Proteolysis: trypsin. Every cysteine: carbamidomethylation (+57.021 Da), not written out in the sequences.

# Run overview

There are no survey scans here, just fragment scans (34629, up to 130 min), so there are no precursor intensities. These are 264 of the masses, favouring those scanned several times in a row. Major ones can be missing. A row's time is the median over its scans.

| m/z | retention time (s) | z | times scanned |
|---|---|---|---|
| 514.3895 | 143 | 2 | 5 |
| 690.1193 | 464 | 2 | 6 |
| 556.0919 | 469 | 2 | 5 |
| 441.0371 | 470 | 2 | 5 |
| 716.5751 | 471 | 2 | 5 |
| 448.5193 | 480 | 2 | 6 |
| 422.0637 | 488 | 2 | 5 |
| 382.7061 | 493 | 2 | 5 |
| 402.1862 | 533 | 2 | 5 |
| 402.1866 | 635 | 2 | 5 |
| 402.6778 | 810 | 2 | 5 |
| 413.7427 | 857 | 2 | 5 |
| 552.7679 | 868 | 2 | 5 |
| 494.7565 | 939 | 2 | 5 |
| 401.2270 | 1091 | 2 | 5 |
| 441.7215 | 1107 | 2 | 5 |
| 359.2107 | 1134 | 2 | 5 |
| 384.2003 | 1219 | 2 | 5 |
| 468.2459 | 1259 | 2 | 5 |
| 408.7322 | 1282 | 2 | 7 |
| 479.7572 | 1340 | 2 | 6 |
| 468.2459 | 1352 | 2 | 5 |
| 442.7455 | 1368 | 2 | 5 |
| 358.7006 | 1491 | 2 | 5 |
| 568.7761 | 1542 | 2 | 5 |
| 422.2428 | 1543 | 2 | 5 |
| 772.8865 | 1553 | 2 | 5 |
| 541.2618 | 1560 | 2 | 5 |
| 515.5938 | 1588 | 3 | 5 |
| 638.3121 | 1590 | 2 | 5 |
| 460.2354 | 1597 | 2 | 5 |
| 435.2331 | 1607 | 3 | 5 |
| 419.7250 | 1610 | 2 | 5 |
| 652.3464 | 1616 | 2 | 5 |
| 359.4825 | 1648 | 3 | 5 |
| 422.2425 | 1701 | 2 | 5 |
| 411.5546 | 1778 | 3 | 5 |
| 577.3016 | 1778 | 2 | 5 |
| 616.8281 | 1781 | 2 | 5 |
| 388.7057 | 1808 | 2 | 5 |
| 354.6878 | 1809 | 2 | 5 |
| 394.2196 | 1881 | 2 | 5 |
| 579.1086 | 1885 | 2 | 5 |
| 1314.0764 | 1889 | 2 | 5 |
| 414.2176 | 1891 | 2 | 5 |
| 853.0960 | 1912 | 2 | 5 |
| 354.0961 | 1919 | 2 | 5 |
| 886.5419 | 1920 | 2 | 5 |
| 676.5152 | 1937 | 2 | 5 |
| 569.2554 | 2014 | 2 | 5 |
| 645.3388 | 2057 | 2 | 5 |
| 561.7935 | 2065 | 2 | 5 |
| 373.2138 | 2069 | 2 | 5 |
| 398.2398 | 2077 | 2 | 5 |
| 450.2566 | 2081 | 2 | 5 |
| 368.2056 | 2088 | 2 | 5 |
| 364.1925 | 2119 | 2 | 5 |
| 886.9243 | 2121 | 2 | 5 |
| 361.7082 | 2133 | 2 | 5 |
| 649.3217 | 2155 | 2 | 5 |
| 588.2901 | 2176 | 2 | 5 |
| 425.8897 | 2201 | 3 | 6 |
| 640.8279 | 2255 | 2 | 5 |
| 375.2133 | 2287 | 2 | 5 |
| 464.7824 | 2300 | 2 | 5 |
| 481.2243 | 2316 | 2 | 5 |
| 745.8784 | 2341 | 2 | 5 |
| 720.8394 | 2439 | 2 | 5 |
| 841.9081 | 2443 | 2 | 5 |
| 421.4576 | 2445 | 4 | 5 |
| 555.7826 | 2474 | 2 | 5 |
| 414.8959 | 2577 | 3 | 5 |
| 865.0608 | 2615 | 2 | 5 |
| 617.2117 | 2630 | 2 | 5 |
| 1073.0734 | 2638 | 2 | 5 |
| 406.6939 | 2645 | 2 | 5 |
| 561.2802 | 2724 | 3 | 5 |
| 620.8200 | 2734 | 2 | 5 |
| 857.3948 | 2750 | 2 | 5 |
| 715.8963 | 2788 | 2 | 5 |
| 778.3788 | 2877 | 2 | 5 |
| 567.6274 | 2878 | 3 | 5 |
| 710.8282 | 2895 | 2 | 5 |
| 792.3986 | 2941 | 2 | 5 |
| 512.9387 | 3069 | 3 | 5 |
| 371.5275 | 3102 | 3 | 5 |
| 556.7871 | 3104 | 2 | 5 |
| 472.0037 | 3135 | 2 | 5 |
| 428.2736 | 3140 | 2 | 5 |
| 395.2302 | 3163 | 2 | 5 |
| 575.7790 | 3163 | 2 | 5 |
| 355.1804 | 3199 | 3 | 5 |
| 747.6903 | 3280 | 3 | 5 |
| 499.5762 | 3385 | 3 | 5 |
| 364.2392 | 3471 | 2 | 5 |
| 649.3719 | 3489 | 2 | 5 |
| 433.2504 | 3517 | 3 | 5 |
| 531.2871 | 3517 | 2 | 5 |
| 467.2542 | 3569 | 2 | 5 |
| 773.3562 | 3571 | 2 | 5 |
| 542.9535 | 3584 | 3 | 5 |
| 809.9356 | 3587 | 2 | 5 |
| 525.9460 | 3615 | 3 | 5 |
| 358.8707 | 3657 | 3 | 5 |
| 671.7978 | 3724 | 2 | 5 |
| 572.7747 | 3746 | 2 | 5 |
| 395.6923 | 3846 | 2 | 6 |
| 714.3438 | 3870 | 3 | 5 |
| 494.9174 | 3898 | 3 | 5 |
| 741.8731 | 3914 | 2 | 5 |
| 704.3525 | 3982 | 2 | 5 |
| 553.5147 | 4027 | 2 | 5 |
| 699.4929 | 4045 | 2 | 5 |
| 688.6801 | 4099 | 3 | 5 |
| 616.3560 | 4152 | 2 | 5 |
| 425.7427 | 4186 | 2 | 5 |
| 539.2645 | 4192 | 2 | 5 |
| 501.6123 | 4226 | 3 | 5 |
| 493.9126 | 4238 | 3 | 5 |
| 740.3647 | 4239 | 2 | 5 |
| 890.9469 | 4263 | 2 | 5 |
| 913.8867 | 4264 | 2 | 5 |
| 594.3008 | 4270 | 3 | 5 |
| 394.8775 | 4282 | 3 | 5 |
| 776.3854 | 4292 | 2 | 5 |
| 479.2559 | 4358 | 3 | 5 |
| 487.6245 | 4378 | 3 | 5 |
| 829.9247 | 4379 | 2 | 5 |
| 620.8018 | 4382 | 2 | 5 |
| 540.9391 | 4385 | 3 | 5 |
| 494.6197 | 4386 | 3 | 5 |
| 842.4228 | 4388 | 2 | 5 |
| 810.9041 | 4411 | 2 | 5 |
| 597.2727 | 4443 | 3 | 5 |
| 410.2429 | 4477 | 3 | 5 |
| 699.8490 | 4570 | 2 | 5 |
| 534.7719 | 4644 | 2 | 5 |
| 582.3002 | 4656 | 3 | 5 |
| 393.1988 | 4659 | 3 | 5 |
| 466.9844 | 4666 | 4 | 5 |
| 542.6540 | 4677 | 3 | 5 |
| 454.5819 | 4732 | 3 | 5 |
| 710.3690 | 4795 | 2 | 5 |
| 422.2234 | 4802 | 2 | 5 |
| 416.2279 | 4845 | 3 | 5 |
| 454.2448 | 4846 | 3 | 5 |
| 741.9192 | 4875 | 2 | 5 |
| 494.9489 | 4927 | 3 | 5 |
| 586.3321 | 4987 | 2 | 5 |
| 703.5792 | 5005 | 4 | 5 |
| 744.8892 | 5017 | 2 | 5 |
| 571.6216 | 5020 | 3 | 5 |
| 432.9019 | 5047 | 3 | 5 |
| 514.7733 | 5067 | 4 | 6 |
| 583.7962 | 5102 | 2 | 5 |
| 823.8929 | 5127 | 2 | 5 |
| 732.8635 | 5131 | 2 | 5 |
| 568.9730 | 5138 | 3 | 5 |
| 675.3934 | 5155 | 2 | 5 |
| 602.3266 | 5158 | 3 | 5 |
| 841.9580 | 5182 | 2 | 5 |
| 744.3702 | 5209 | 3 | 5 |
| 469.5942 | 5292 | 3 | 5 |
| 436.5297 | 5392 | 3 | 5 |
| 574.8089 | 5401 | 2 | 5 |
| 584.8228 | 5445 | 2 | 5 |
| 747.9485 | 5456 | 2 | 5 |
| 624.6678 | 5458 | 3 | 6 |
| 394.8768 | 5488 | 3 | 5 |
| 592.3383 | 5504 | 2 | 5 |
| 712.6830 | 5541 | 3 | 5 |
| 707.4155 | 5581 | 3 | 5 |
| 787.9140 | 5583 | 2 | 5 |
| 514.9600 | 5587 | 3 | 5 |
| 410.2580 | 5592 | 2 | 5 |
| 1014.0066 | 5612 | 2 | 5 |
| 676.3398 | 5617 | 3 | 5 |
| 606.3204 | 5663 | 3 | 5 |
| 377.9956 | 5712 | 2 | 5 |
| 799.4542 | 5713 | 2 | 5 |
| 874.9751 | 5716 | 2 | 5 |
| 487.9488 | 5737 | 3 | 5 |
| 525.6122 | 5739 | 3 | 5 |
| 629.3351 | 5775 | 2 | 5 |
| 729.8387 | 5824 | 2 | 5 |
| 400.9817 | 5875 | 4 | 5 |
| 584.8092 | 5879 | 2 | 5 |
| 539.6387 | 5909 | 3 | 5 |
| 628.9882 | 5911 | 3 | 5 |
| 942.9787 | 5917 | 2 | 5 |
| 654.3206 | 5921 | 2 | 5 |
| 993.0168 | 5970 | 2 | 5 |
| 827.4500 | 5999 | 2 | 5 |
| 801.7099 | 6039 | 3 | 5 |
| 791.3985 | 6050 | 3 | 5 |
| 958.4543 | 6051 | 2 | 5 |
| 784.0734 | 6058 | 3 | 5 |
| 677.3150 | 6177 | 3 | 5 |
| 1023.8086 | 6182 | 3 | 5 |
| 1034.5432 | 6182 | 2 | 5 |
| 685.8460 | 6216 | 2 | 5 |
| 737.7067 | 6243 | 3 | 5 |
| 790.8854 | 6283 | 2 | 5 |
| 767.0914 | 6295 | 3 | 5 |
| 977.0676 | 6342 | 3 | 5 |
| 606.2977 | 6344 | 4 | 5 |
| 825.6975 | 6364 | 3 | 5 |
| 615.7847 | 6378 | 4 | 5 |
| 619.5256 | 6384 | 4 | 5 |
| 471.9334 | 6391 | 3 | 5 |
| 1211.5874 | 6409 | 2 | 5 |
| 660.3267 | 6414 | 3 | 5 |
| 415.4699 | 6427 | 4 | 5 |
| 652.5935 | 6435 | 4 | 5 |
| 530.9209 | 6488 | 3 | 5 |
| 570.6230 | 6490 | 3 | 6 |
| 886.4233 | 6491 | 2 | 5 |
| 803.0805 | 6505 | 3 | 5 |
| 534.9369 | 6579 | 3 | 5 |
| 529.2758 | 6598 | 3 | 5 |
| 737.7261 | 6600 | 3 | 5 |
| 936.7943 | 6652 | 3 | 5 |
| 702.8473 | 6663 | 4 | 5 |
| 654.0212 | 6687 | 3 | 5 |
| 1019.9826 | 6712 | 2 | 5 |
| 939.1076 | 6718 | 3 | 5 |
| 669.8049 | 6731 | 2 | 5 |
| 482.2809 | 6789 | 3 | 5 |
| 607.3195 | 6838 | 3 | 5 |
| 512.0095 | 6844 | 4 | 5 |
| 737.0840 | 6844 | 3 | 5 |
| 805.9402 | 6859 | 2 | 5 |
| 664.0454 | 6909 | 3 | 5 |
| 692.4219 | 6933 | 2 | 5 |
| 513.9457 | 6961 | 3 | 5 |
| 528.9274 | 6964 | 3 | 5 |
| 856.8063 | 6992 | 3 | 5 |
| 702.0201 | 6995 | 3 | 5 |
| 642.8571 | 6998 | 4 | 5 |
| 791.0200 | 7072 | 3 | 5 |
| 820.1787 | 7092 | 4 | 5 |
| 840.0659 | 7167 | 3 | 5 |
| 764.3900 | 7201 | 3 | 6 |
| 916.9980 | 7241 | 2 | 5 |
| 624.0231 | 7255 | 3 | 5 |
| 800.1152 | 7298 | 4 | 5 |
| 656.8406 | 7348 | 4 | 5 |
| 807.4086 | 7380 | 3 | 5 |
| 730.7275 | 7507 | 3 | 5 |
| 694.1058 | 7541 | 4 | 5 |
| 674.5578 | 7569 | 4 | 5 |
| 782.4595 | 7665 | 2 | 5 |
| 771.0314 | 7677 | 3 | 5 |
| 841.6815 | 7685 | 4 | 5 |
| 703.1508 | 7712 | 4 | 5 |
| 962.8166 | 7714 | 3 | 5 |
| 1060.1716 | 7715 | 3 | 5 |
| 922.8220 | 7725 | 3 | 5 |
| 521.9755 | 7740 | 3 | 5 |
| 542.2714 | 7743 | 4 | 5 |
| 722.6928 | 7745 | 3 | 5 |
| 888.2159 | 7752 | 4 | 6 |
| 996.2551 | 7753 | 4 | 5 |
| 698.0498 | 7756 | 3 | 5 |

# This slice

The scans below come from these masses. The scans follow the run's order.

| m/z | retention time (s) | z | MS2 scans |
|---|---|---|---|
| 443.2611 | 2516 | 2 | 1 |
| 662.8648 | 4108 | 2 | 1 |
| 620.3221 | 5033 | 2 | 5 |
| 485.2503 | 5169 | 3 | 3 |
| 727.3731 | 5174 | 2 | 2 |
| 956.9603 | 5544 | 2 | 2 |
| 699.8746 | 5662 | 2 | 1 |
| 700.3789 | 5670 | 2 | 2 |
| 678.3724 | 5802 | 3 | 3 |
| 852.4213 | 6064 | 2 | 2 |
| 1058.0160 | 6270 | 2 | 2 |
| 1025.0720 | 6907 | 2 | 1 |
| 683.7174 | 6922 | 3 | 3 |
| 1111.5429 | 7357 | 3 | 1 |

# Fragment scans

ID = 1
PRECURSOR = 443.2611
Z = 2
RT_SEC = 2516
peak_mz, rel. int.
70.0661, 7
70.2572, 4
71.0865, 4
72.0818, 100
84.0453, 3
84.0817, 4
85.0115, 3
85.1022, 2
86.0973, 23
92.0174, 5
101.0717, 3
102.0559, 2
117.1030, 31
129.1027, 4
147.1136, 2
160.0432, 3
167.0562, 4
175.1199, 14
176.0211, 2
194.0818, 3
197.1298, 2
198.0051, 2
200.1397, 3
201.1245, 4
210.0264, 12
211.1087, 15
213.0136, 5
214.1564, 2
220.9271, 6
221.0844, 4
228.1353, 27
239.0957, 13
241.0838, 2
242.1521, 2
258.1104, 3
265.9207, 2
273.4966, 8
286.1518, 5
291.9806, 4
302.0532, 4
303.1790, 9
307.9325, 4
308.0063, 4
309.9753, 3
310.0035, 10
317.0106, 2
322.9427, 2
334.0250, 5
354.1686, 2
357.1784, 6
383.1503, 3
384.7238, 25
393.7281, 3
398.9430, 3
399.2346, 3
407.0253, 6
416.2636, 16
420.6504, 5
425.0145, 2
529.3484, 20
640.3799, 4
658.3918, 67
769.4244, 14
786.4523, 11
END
Proposed peptides:
1) VQEILQR (confidence 95%)
Fragment ions:
72.0818  imm. V
84.0453  imm. E-18
86.0973  imm. L/I
101.0717  imm. Q
102.0559  imm. E
175.1199  y1
200.1397  a2
211.1087  b2-17
214.1564  int LQ-28
228.1353  b2
242.1521  int LQ
258.1104  int QE
286.1518  y2-17
303.1790  y2
357.1784  b3
384.7238  y6-18^2
393.7281  y6^2
399.2346  y3-17
416.2636  y3
529.3484  y4
640.3799  y5-18
658.3918  y5
769.4244  y6-17
786.4523  y6

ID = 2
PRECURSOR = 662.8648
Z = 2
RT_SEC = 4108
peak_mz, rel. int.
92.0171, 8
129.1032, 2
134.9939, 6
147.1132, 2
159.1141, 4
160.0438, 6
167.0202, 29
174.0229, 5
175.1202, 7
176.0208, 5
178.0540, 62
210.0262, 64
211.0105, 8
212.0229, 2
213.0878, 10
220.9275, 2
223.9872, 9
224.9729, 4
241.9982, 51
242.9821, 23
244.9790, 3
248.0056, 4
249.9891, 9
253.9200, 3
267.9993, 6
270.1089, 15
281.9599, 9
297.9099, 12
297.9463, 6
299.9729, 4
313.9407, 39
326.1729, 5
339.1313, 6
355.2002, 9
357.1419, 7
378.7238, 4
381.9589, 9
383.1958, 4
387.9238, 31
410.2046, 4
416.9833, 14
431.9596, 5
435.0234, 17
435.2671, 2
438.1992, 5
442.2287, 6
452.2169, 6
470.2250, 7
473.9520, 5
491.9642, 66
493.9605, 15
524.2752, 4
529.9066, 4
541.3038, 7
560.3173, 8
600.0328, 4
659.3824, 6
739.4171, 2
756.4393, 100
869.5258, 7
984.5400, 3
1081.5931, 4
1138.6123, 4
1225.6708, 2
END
Proposed peptides:
1) VSGPDLPVGTQVR (confidence 99%)
Fragment ions:
159.1141  a2
175.1202  y1
270.1089  int GPD
326.1729  int PDL
355.2002  int PVGT
357.1419  int SGPD
378.7238  y7^2
383.1958  int GPDL
435.2671  y8^2
438.1992  b5-18
541.3038  y10^2
560.3173  y5
659.3824  y6
739.4171  y7-17
756.4393  y7
869.5258  y8
984.5400  y9
1081.5931  y10
1138.6123  y11
1225.6708  y12

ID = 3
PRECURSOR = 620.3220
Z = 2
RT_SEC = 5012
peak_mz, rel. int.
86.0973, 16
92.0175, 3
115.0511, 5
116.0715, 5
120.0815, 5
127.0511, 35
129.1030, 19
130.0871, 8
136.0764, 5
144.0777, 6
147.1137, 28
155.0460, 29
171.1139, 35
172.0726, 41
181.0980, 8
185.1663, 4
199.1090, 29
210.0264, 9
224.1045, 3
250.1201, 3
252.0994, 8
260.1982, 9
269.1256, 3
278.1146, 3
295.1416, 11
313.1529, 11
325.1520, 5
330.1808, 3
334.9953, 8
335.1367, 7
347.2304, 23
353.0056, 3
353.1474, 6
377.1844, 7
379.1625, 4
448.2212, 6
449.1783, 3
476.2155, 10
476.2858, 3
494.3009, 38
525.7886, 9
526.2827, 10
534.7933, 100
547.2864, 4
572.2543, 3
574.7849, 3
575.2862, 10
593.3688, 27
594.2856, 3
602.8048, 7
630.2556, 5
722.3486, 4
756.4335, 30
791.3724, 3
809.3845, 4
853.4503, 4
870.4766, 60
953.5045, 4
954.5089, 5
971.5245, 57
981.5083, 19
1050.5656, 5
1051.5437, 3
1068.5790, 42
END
Proposed peptides:
1) GNPTNYVFSLK (confidence 99%)
Fragment ions:
86.0973  imm. L/I
120.0815  imm. F
129.1030  y1-18
130.0871  y1-17
136.0764  imm. Y
144.0777  a2
147.1137  y1
155.0460  b2-17
171.1139  int PT-28
172.0726  b2
181.0980  int PT-18
199.1090  int PT
250.1201  int NY-28
252.0994  b3-17
260.1982  y2
269.1256  b3
278.1146  int NY
295.1416  int NPT-18
313.1529  int NPT
347.2304  y3
353.1474  b4-17
377.1844  int NYV
379.1625  int TNY
476.2155  int PTNY
476.2858  y4-18
494.3009  y4
525.7886  y9-18^2
526.2827  y9-17^2
534.7933  y9^2
575.2862  int PTNYV
593.3688  y5
630.2556  b6-17
756.4335  y6
853.4503  y7-17
870.4766  y7
971.5245  y8
1050.5656  y9-18
1051.5437  y9-17
1068.5790  y9

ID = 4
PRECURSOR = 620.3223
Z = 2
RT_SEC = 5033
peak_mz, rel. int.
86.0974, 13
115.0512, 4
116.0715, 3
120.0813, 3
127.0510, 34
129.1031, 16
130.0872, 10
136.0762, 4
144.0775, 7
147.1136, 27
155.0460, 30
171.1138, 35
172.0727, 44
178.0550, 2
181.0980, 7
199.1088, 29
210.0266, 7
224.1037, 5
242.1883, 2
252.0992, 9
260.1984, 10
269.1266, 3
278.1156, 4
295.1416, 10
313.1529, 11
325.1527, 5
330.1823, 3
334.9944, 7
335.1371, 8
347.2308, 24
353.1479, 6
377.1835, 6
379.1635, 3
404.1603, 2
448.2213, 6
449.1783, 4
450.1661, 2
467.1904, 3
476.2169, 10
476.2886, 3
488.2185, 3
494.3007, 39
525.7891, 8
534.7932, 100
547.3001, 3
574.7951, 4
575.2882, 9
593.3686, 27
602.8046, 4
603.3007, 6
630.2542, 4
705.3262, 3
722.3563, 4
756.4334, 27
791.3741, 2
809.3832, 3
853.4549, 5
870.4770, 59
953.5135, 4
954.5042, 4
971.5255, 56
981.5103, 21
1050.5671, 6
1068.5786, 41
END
Same precursor as scan 3 and at about the same time. Recurring here: that scan's y3, y4, y5, y6, y7, y8, y9 and y9^2.
Proposed peptides:
1) GNPTNYVFSLK (confidence 99%)
Fragment ions:
86.0974  imm. L/I
120.0813  imm. F
129.1031  y1-18
130.0872  y1-17
136.0762  imm. Y
144.0775  a2
147.1136  y1
155.0460  b2-17
171.1138  int PT-28
172.0727  b2
181.0980  int PT-18
199.1088  int PT
242.1883  y2-18
252.0992  b3-17
260.1984  y2
269.1266  b3
278.1156  int NY
295.1416  int NPT-18
313.1529  int NPT
347.2308  y3
353.1479  b4-17
377.1835  int NYV
379.1635  int TNY
467.1904  b5-17
476.2169  int PTNY
476.2886  y4-18
494.3007  y4
525.7891  y9-18^2
534.7932  y9^2
575.2882  int PTNYV
593.3686  y5
630.2542  b6-17
722.3563  int PTNYVF
756.4334  y6
853.4549  y7-17
870.4770  y7
953.5135  y8-18
954.5042  y8-17
971.5255  y8
1050.5671  y9-18
1068.5786  y9

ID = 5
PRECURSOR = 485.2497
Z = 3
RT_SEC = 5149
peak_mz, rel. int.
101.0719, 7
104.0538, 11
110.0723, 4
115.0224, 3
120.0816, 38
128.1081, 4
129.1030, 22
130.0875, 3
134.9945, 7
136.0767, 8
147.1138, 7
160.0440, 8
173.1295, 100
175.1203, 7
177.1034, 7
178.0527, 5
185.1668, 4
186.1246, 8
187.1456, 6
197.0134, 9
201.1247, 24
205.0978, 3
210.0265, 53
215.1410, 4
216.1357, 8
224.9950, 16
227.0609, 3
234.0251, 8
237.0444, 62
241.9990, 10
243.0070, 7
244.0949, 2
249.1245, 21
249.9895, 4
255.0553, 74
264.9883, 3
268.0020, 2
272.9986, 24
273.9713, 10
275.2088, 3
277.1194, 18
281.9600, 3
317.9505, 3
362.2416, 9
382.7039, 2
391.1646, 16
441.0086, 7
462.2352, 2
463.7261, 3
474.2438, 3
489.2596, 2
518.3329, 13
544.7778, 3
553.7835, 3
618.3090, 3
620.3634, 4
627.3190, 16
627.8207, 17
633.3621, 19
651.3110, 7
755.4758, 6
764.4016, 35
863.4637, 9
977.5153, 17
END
Proposed peptides:
1) TVFENVMDGVSKK (confidence 99%)
Fragment ions:
104.0538  imm. M
120.0816  imm. F
129.1030  y1-18
130.0875  y1-17
147.1138  y1
173.1295  a2
201.1247  b2
275.2088  y2
362.2416  y3
382.7039  y7^2
391.1646  int FEN
489.2596  y9^2
518.3329  y5
544.7778  y10-18^2
553.7835  y10^2
618.3090  y11-18^2
627.3190  y11^2
627.8207  y11^2 M+1
633.3621  y6
764.4016  y7
863.4637  y8
977.5153  y9

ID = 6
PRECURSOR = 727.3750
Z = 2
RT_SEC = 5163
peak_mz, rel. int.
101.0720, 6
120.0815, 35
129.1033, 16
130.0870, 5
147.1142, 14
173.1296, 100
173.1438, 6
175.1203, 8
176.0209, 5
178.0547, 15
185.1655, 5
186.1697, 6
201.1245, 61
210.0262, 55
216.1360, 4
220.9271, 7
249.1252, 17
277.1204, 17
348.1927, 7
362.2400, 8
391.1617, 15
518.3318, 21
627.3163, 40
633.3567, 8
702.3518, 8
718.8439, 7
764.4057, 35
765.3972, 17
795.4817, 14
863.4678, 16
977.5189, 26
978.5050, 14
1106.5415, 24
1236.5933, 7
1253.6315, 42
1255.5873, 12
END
Same neutral mass as scan 5, in a different charge state and at about the same time. Shared peaks include that scan's y1, y3, y5, y6, y7, y8, y9 and y11^2.
Proposed peptides:
1) TVFENVMDGVSKK (confidence 99%)
Fragment ions:
120.0815  imm. F
129.1033  y1-18
130.0870  y1-17
147.1142  y1
173.1296  a2
201.1245  b2
216.1360  int SK
249.1252  int FE-28
277.1204  int FE
348.1927  b3
362.2400  y3
391.1617  int FEN
518.3318  y5
627.3163  y11^2
633.3567  y6
718.8439  parent-17^2
764.4057  y7
863.4678  y8
977.5189  y9
1106.5415  y10
1236.5933  y11-17
1253.6315  y11

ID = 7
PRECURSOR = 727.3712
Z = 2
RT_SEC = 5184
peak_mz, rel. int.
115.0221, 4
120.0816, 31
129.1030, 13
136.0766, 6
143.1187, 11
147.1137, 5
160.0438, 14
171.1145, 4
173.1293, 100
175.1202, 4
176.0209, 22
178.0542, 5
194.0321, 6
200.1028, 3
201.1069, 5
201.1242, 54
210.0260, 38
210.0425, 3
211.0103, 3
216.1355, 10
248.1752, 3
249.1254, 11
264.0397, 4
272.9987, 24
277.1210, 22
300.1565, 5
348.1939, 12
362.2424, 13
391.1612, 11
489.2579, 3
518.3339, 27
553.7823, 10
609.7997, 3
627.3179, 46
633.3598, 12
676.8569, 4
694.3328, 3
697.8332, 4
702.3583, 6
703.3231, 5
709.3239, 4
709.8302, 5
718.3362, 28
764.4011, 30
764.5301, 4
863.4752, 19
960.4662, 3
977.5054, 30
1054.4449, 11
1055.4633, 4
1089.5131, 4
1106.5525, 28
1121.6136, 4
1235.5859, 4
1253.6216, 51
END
Same neutral mass as scan 5, in a different charge state. Recurring here: scan 5's y5, y6, y7, y8, y9, y9^2, y10^2 and y11^2.
Proposed peptides:
1) TVFENVMDGVSKK (confidence 99%)
Fragment ions:
120.0816  imm. F
129.1030  y1-18
147.1137  y1
173.1293  a2
201.1242  b2
216.1355  int SK
249.1254  int FE-28
277.1210  int FE
348.1939  b3
362.2424  y3
391.1612  int FEN
489.2579  y9^2
518.3339  y5
553.7823  y10^2
627.3179  y11^2
633.3598  y6
676.8569  y12^2
764.4011  y7
863.4752  y8
977.5054  y9
1106.5525  y10
1253.6216  y11

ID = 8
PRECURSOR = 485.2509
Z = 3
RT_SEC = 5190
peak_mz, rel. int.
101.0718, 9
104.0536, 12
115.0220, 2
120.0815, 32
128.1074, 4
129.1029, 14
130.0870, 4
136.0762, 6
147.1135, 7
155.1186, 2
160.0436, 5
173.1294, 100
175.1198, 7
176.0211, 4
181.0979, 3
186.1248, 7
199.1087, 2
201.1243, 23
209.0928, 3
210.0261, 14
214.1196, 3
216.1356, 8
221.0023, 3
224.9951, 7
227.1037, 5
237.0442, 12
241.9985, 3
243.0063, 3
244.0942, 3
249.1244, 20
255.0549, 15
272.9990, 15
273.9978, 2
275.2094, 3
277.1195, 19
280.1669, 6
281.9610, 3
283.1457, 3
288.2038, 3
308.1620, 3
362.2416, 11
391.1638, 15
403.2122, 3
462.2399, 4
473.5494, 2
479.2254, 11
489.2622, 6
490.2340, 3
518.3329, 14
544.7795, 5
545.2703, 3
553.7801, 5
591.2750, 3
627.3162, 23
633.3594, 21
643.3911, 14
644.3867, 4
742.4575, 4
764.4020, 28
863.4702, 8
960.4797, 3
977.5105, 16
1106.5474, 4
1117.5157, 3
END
Same neutral mass as scan 7, in a different charge state and at about the same time. The peaks in common include scan 7's y6, y7, y8, y9, y9^2, y10, y10^2 and y11^2.
Proposed peptides:
1) TVFENVMDGVSKK (confidence 99%)
Fragment ions:
104.0536  imm. M
120.0815  imm. F
129.1029  y1-18
130.0870  y1-17
147.1135  y1
173.1294  a2
186.1248  int NV-28
201.1243  b2
214.1196  int NV
216.1356  int SK
244.0942  int EN
249.1244  int FE-28
275.2094  y2
277.1195  int FE
362.2416  y3
391.1638  int FEN
489.2622  y9^2
490.2340  int VFEN
518.3329  y5
544.7795  y10-18^2
545.2703  y10-17^2
553.7801  y10^2
591.2750  b5
627.3162  y11^2
633.3594  y6
764.4020  y7
863.4702  y8
960.4797  y9-17
977.5105  y9
1106.5474  y10

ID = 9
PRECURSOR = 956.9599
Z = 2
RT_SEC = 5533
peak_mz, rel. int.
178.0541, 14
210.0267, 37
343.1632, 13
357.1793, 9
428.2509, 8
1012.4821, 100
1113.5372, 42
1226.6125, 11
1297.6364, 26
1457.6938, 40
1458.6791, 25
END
Proposed peptides:
1) IGDAVCALTPGGGYAEYAK (confidence 90%)
Fragment ions:
343.1632  int GDAV
357.1793  b4
1012.4821  y10
1113.5372  y11
1226.6125  y12
1297.6364  y13
1457.6938  y14

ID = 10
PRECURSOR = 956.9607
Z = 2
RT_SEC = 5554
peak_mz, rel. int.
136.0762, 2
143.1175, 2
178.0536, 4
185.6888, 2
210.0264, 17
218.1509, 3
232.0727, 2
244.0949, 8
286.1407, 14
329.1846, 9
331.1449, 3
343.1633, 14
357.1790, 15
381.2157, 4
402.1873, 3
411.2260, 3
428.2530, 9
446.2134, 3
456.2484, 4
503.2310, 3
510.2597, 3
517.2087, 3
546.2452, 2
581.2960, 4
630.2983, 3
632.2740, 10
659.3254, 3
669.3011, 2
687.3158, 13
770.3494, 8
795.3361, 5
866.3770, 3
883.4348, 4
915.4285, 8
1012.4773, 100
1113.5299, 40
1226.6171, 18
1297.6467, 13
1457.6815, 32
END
Same precursor as scan 9 and at about the same time. Shared peaks include that scan's b4, y10, y11, y12, y13 and y14.
Proposed peptides:
1) IGDAVCALTPGGGYAEYAK (confidence 99%)
Fragment ions:
136.0762  imm. Y
143.1175  a2
218.1509  y2
244.0949  int GDA
286.1407  b3
329.1846  a4
331.1449  int AVC
343.1633  int GDAV
357.1790  b4
381.2157  y3
428.2530  a5
456.2484  b5
503.2310  int PGGGYA
510.2597  y4
581.2960  y5
659.3254  a7
669.3011  b7-18
687.3158  b7
883.4348  b9-18
915.4285  y9
1012.4773  y10
1113.5299  y11
1226.6171  y12
1297.6467  y13
1457.6815  y14

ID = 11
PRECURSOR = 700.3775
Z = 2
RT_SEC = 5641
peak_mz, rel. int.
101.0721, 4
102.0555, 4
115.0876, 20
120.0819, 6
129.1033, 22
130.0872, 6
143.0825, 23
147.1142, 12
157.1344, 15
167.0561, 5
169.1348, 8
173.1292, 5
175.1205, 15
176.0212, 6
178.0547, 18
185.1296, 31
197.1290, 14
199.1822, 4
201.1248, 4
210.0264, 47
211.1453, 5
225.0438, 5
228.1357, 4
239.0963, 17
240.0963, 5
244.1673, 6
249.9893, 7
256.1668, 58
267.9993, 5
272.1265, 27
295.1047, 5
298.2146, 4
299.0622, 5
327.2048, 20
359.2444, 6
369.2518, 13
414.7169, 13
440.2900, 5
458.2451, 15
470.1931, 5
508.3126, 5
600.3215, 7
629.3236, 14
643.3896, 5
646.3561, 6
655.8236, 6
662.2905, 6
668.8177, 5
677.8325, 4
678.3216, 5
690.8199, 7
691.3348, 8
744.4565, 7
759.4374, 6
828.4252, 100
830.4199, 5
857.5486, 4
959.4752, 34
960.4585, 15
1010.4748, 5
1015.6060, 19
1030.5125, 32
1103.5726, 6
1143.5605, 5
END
Proposed peptides:
1) ALALAMPGEADIAR as its M+1 isotope (confidence 99%)
Fragment ions:
102.0555  imm. E
157.1344  a2
175.1205  y1
185.1296  b2
256.1668  b3
298.2146  int LAL
359.2444  y3
369.2518  b4
414.7169  y8^2
440.2900  b5
470.1931  int PGEAD
828.4252  y8
959.4752  y9
1030.5125  y10

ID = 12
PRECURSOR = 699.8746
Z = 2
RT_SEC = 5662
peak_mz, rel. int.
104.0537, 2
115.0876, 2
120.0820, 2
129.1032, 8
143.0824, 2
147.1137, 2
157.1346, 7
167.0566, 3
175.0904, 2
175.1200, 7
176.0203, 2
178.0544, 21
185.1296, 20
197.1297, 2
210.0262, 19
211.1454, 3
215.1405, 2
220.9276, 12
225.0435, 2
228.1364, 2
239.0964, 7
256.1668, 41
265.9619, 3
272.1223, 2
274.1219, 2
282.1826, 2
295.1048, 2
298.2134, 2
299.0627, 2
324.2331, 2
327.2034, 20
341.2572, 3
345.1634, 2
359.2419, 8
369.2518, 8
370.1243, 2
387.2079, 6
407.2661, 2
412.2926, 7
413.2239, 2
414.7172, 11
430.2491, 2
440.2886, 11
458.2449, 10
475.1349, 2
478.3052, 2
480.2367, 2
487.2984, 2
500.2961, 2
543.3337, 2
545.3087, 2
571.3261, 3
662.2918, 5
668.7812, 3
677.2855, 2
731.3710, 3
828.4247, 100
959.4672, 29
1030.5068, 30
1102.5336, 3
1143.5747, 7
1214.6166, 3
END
Proposed peptides:
1) ALALAMPGEADIAR (confidence 99%)
Fragment ions:
104.0537  imm. M
157.1346  a2
175.1200  y1
185.1296  b2
256.1668  b3
298.2134  int LAL
341.2572  a4
359.2419  y3
369.2518  b4
387.2079  int ALAM
412.2926  a5
413.2239  int LAMP
414.7172  y8^2
440.2886  b5
480.2367  y9^2
543.3337  a6
545.3087  y5
571.3261  b6
731.3710  y7
828.4247  y8
959.4672  y9
1030.5068  y10
1214.6166  y12

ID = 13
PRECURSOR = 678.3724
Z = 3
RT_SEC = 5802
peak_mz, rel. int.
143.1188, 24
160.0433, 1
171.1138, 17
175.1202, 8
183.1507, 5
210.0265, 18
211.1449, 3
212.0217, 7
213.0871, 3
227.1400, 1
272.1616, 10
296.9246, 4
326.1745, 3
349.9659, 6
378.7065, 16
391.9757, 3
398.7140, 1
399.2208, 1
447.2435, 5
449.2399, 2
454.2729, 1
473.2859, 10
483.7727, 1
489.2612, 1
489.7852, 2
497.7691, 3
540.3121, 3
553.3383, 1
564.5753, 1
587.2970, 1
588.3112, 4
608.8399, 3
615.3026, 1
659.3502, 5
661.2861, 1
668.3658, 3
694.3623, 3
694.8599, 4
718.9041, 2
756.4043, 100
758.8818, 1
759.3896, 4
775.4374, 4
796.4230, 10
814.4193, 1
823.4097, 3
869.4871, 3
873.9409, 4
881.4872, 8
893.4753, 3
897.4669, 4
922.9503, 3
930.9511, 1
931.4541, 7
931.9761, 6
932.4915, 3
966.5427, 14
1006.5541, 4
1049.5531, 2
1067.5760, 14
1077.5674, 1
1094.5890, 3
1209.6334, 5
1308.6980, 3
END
Proposed peptides:
1) GITPDIKVDQPLPADLQGR (confidence 99%)
Fragment ions:
143.1188  a2
171.1138  b2
175.1202  y1
183.1507  int PL-28
211.1449  int PL
213.0871  int PD
272.1616  b3
326.1745  int PDI
378.7065  y7^2
473.2859  y4
483.7727  y9^2
553.3383  int PDIKV
588.3112  y5
659.3502  y6
668.3658  int PDIKVD
718.9041  y13^2
756.4043  y7
775.4374  y14^2
869.4871  y8
881.4872  y16^2
966.5427  y9
1067.5760  b10
1077.5674  y10-17
1094.5890  y10
1209.6334  y11
1308.6980  y12

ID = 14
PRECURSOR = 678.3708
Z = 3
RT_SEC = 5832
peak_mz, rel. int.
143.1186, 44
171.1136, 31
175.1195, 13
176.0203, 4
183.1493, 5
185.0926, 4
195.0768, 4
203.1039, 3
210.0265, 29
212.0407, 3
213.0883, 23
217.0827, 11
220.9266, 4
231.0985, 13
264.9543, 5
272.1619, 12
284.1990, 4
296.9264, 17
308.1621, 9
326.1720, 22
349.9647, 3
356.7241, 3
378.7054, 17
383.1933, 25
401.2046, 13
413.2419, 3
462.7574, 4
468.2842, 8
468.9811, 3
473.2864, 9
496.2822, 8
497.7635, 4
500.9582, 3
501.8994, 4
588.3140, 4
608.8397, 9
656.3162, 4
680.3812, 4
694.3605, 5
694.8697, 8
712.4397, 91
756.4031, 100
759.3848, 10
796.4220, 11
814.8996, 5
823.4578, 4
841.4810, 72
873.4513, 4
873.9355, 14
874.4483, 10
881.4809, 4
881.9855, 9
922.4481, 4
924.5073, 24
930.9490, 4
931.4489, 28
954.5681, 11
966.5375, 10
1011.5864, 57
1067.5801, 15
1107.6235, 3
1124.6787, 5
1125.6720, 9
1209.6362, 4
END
The same precursor as scan 13. The peaks in common include that scan's y1, y4, y5, y7, y7^2, y9, y11 and y16^2.
Proposed peptides:
1) GITPDIKVDQPLPADLQGR (confidence 90%)
Fragment ions:
143.1186  a2
171.1136  b2
175.1195  y1
272.1619  b3
326.1720  int PDI
378.7054  y7^2
473.2864  y4
588.3140  y5
756.4031  y7
881.4809  y16^2
966.5375  y9
1067.5801  b10
1209.6362  y11
Another precursor seems to contribute: ETLGIEPELVVR [z=2] - b2 231.0985, b4 401.2046, y6 712.4397, y7 841.4810, y8 954.5681, y9 1011.5864, y10 1124.6787

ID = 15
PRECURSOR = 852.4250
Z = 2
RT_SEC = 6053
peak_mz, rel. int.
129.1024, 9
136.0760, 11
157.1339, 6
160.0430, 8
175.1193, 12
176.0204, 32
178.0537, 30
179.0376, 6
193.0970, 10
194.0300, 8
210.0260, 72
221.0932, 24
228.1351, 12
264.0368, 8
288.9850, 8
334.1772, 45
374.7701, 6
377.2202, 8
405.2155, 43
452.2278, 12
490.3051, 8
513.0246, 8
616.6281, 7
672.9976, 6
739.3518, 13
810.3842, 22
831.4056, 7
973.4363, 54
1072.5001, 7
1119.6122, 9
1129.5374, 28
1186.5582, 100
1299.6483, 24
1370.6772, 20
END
Proposed peptides:
1) GYLALGGVYAATDNYR (confidence 99%)
Fragment ions:
136.0760  imm. Y
175.1193  y1
193.0970  a2
221.0932  b2
228.1351  int LGG
334.1772  b3
377.2202  a4
405.2155  b4
452.2278  y3
739.3518  y6
810.3842  y7
973.4363  y8
1072.5001  y9
1129.5374  y10
1186.5582  y11
1299.6483  y12
1370.6772  y13

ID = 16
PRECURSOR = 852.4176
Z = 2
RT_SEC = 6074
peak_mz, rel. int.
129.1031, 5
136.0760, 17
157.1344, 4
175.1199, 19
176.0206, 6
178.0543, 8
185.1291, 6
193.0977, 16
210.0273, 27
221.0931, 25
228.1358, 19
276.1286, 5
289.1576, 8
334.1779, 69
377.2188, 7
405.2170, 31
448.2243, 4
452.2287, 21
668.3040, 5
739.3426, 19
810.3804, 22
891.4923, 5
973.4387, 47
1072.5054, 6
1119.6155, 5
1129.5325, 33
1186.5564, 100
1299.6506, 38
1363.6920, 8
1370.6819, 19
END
Same precursor as scan 15 and at about the same time. Shared peaks include scan 15's y6, y7, y8, y9, y10, y11, y12 and y13.
Proposed peptides:
1) GYLALGGVYAATDNYR (confidence 90%)
Fragment ions:
136.0760  imm. Y
157.1344  int LA-28
175.1199  y1
185.1291  int LA
193.0977  a2
221.0931  b2
228.1358  int LGG
334.1779  b3
377.2188  a4
405.2170  b4
452.2287  y3
668.3040  y5
739.3426  y6
810.3804  y7
973.4387  y8
1072.5054  y9
1129.5325  y10
1186.5564  y11
1299.6506  y12
1370.6819  y13

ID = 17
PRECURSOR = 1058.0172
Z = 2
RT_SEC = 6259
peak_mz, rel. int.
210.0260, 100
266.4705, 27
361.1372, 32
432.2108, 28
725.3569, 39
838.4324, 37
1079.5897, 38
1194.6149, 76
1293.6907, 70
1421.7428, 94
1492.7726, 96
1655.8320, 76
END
Proposed peptides:
1) TSDGVYAGAVDGALLYQESAK (confidence 90%)
Fragment ions:
361.1372  b4
725.3569  y6
838.4324  y7
1079.5897  y10
1194.6149  y11
1293.6907  y12
1421.7428  y14
1492.7726  y15
1655.8320  y16

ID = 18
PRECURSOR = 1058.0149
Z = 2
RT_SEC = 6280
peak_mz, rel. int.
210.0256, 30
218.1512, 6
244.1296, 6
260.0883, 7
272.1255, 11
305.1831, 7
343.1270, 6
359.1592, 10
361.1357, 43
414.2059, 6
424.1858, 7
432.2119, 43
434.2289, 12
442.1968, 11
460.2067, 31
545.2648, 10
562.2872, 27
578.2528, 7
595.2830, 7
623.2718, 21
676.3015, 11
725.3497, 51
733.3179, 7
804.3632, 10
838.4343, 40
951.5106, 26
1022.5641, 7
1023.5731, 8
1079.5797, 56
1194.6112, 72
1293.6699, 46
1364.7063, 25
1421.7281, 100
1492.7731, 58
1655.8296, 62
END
The same precursor as scan 17 and at about the same time. Recurring here: scan 17's y6, y7, y10, y11, y12, y14, y15 and y16.
Proposed peptides:
1) TSDGVYAGAVDGALLYQESAK (confidence 99%)
Fragment ions:
218.1512  y2
260.0883  int SDG
272.1255  int DGV
305.1831  y3
343.1270  b4-18
359.1592  int SDGV
361.1357  b4
432.2119  a5
434.2289  y4
442.1968  b5-18
460.2067  b5
545.2648  y5-17
562.2872  y5
623.2718  b6
676.3015  b7-18
725.3497  y6
733.3179  b8-18
804.3632  b9-18
838.4343  y7
951.5106  y8
1022.5641  y9
1023.5731  y9 M+1
1079.5797  y10
1194.6112  y11
1293.6699  y12
1364.7063  y13
1421.7281  y14
1492.7731  y15
1655.8296  y16

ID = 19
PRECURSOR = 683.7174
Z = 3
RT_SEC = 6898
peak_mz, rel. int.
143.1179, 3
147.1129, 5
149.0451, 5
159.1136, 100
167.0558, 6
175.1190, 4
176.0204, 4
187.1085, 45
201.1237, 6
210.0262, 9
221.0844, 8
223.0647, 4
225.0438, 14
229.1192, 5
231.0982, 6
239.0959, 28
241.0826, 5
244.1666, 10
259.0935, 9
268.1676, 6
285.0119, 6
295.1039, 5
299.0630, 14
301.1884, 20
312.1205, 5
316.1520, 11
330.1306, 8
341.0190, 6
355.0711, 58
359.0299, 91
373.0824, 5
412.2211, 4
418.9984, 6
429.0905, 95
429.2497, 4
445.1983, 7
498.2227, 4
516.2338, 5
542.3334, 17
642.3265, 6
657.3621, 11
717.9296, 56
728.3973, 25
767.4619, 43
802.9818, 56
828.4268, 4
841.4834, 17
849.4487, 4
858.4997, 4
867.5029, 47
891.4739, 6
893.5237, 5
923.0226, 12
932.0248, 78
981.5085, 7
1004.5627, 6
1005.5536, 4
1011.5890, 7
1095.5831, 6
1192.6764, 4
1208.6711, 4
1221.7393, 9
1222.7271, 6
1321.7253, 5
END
Proposed peptides:
1) SVEEAVGRPIGILADLQGPK (confidence 99%)
Fragment ions:
147.1129  y1
159.1136  a2
187.1085  b2
201.1237  int VE-28
229.1192  int VE
231.0982  int EE-28
241.0826  int EE-18
244.1666  y2
259.0935  int EE
268.1676  int PIG
301.1884  y3
312.1205  int EEA-18
316.1520  b3
330.1306  int EEA
412.2211  y4-17
429.2497  y4
445.1983  b4
498.2227  b5-18
516.2338  b5
542.3334  y5
657.3621  y6
717.9296  y14^2
728.3973  y7
767.4619  y15^2
802.9818  y16^2
828.4268  b8
841.4834  y8
858.4997  y17-18^2
867.5029  y17^2
923.0226  y18-18^2
932.0248  y18^2
1011.5890  y10
1095.5831  b11
1208.6711  b12

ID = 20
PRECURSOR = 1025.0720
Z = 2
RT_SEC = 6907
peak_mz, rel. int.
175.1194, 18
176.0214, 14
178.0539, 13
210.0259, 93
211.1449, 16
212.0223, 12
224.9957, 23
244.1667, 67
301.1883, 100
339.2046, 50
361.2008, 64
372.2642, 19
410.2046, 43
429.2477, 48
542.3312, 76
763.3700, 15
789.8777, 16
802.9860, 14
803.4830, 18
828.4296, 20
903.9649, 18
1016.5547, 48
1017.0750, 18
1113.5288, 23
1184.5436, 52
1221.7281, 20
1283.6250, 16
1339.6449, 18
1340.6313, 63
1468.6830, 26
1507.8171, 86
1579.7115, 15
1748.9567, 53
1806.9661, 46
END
Same neutral mass as scan 19, at another charge and at about the same time. The peaks in common include that scan's b8, y2, y3, y4, y5 and y16^2.
Proposed peptides:
1) SVEEAVGRPIGILADLQGPK (confidence 90%)
Fragment ions:
211.1449  int PI
244.1667  y2
301.1883  y3
429.2477  y4
542.3312  y5
802.9860  y16^2
803.4830  y16^2 M+1
828.4296  b8
1016.5547  parent-17^2
1221.7281  y12
1507.8171  b15
1748.9567  b17

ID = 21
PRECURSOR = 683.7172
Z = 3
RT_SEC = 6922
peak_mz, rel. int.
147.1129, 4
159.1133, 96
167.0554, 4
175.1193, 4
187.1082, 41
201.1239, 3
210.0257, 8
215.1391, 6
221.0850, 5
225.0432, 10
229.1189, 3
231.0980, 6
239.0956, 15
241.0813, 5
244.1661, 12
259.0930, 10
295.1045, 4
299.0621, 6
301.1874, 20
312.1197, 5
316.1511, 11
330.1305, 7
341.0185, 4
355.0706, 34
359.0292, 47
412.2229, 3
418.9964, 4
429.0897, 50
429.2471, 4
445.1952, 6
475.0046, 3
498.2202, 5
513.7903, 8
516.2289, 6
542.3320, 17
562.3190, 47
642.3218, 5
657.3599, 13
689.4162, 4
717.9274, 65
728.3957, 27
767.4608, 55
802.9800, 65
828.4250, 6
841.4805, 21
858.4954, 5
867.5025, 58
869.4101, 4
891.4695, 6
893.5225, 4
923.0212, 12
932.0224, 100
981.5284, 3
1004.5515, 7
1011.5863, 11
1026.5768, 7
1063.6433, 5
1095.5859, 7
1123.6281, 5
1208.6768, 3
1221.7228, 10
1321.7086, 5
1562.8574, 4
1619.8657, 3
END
Same neutral mass as scan 20, at another charge and at about the same time. Recurring here: that scan's b8, y2, y3, y4, y5, y12 and y16^2.
Proposed peptides:
1) SVEEAVGRPIGILADLQGPK (confidence 99%)
Fragment ions:
147.1129  y1
159.1133  a2
187.1082  b2
201.1239  int VE-28
229.1189  int VE
231.0980  int EE-28
241.0813  int EE-18
244.1661  y2
259.0930  int EE
301.1874  y3
312.1197  int EEA-18
316.1511  b3
330.1305  int EEA
412.2229  y4-17
429.2471  y4
445.1952  b4
498.2202  b5-18
516.2289  b5
542.3320  y5
657.3599  y6
689.4162  y13^2
717.9274  y14^2
728.3957  y7
767.4608  y15^2
802.9800  y16^2
828.4250  b8
841.4805  y8
858.4954  y17-18^2
867.5025  y17^2
923.0212  y18-18^2
932.0224  y18^2
1011.5863  y10
1095.5859  b11
1208.6768  b12
1221.7228  y12

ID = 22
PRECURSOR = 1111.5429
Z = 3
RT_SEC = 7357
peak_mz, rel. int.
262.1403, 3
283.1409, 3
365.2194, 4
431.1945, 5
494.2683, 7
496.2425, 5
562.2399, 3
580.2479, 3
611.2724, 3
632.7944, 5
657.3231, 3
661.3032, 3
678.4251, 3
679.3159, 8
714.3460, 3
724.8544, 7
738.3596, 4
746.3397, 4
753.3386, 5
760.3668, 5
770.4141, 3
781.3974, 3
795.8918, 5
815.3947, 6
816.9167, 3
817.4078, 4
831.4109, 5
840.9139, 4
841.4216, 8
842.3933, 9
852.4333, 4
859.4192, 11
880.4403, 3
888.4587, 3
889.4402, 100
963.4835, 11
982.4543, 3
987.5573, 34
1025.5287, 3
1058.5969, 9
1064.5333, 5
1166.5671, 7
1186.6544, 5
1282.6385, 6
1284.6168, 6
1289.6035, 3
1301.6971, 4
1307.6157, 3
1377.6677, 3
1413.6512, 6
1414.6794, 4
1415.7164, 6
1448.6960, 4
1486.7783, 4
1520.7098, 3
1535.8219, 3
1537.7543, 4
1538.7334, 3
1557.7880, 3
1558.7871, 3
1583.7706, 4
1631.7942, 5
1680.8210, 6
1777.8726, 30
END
Proposed peptides: unassigned

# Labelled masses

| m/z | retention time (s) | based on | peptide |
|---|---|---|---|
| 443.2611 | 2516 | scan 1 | VQEILQR |
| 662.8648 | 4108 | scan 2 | VSGPDLPVGTQVR |
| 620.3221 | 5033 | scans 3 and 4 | GNPTNYVFSLK |
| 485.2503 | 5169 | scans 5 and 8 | TVFENVMDGVSKK |
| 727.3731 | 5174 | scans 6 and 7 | TVFENVMDGVSKK |
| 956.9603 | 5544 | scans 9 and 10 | IGDAVCALTPGGGYAEYAK |
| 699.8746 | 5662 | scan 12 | ALALAMPGEADIAR |
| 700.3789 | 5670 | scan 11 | ALALAMPGEADIAR as its M+1 isotope |
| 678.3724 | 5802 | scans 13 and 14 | GITPDIKVDQPLPADLQGR |
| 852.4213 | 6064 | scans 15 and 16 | GYLALGGVYAATDNYR |
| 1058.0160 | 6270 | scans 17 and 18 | TSDGVYAGAVDGALLYQESAK |
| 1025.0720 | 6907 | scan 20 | SVEEAVGRPIGILADLQGPK |
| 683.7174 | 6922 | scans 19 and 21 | SVEEAVGRPIGILADLQGPK |
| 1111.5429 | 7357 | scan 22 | unassigned |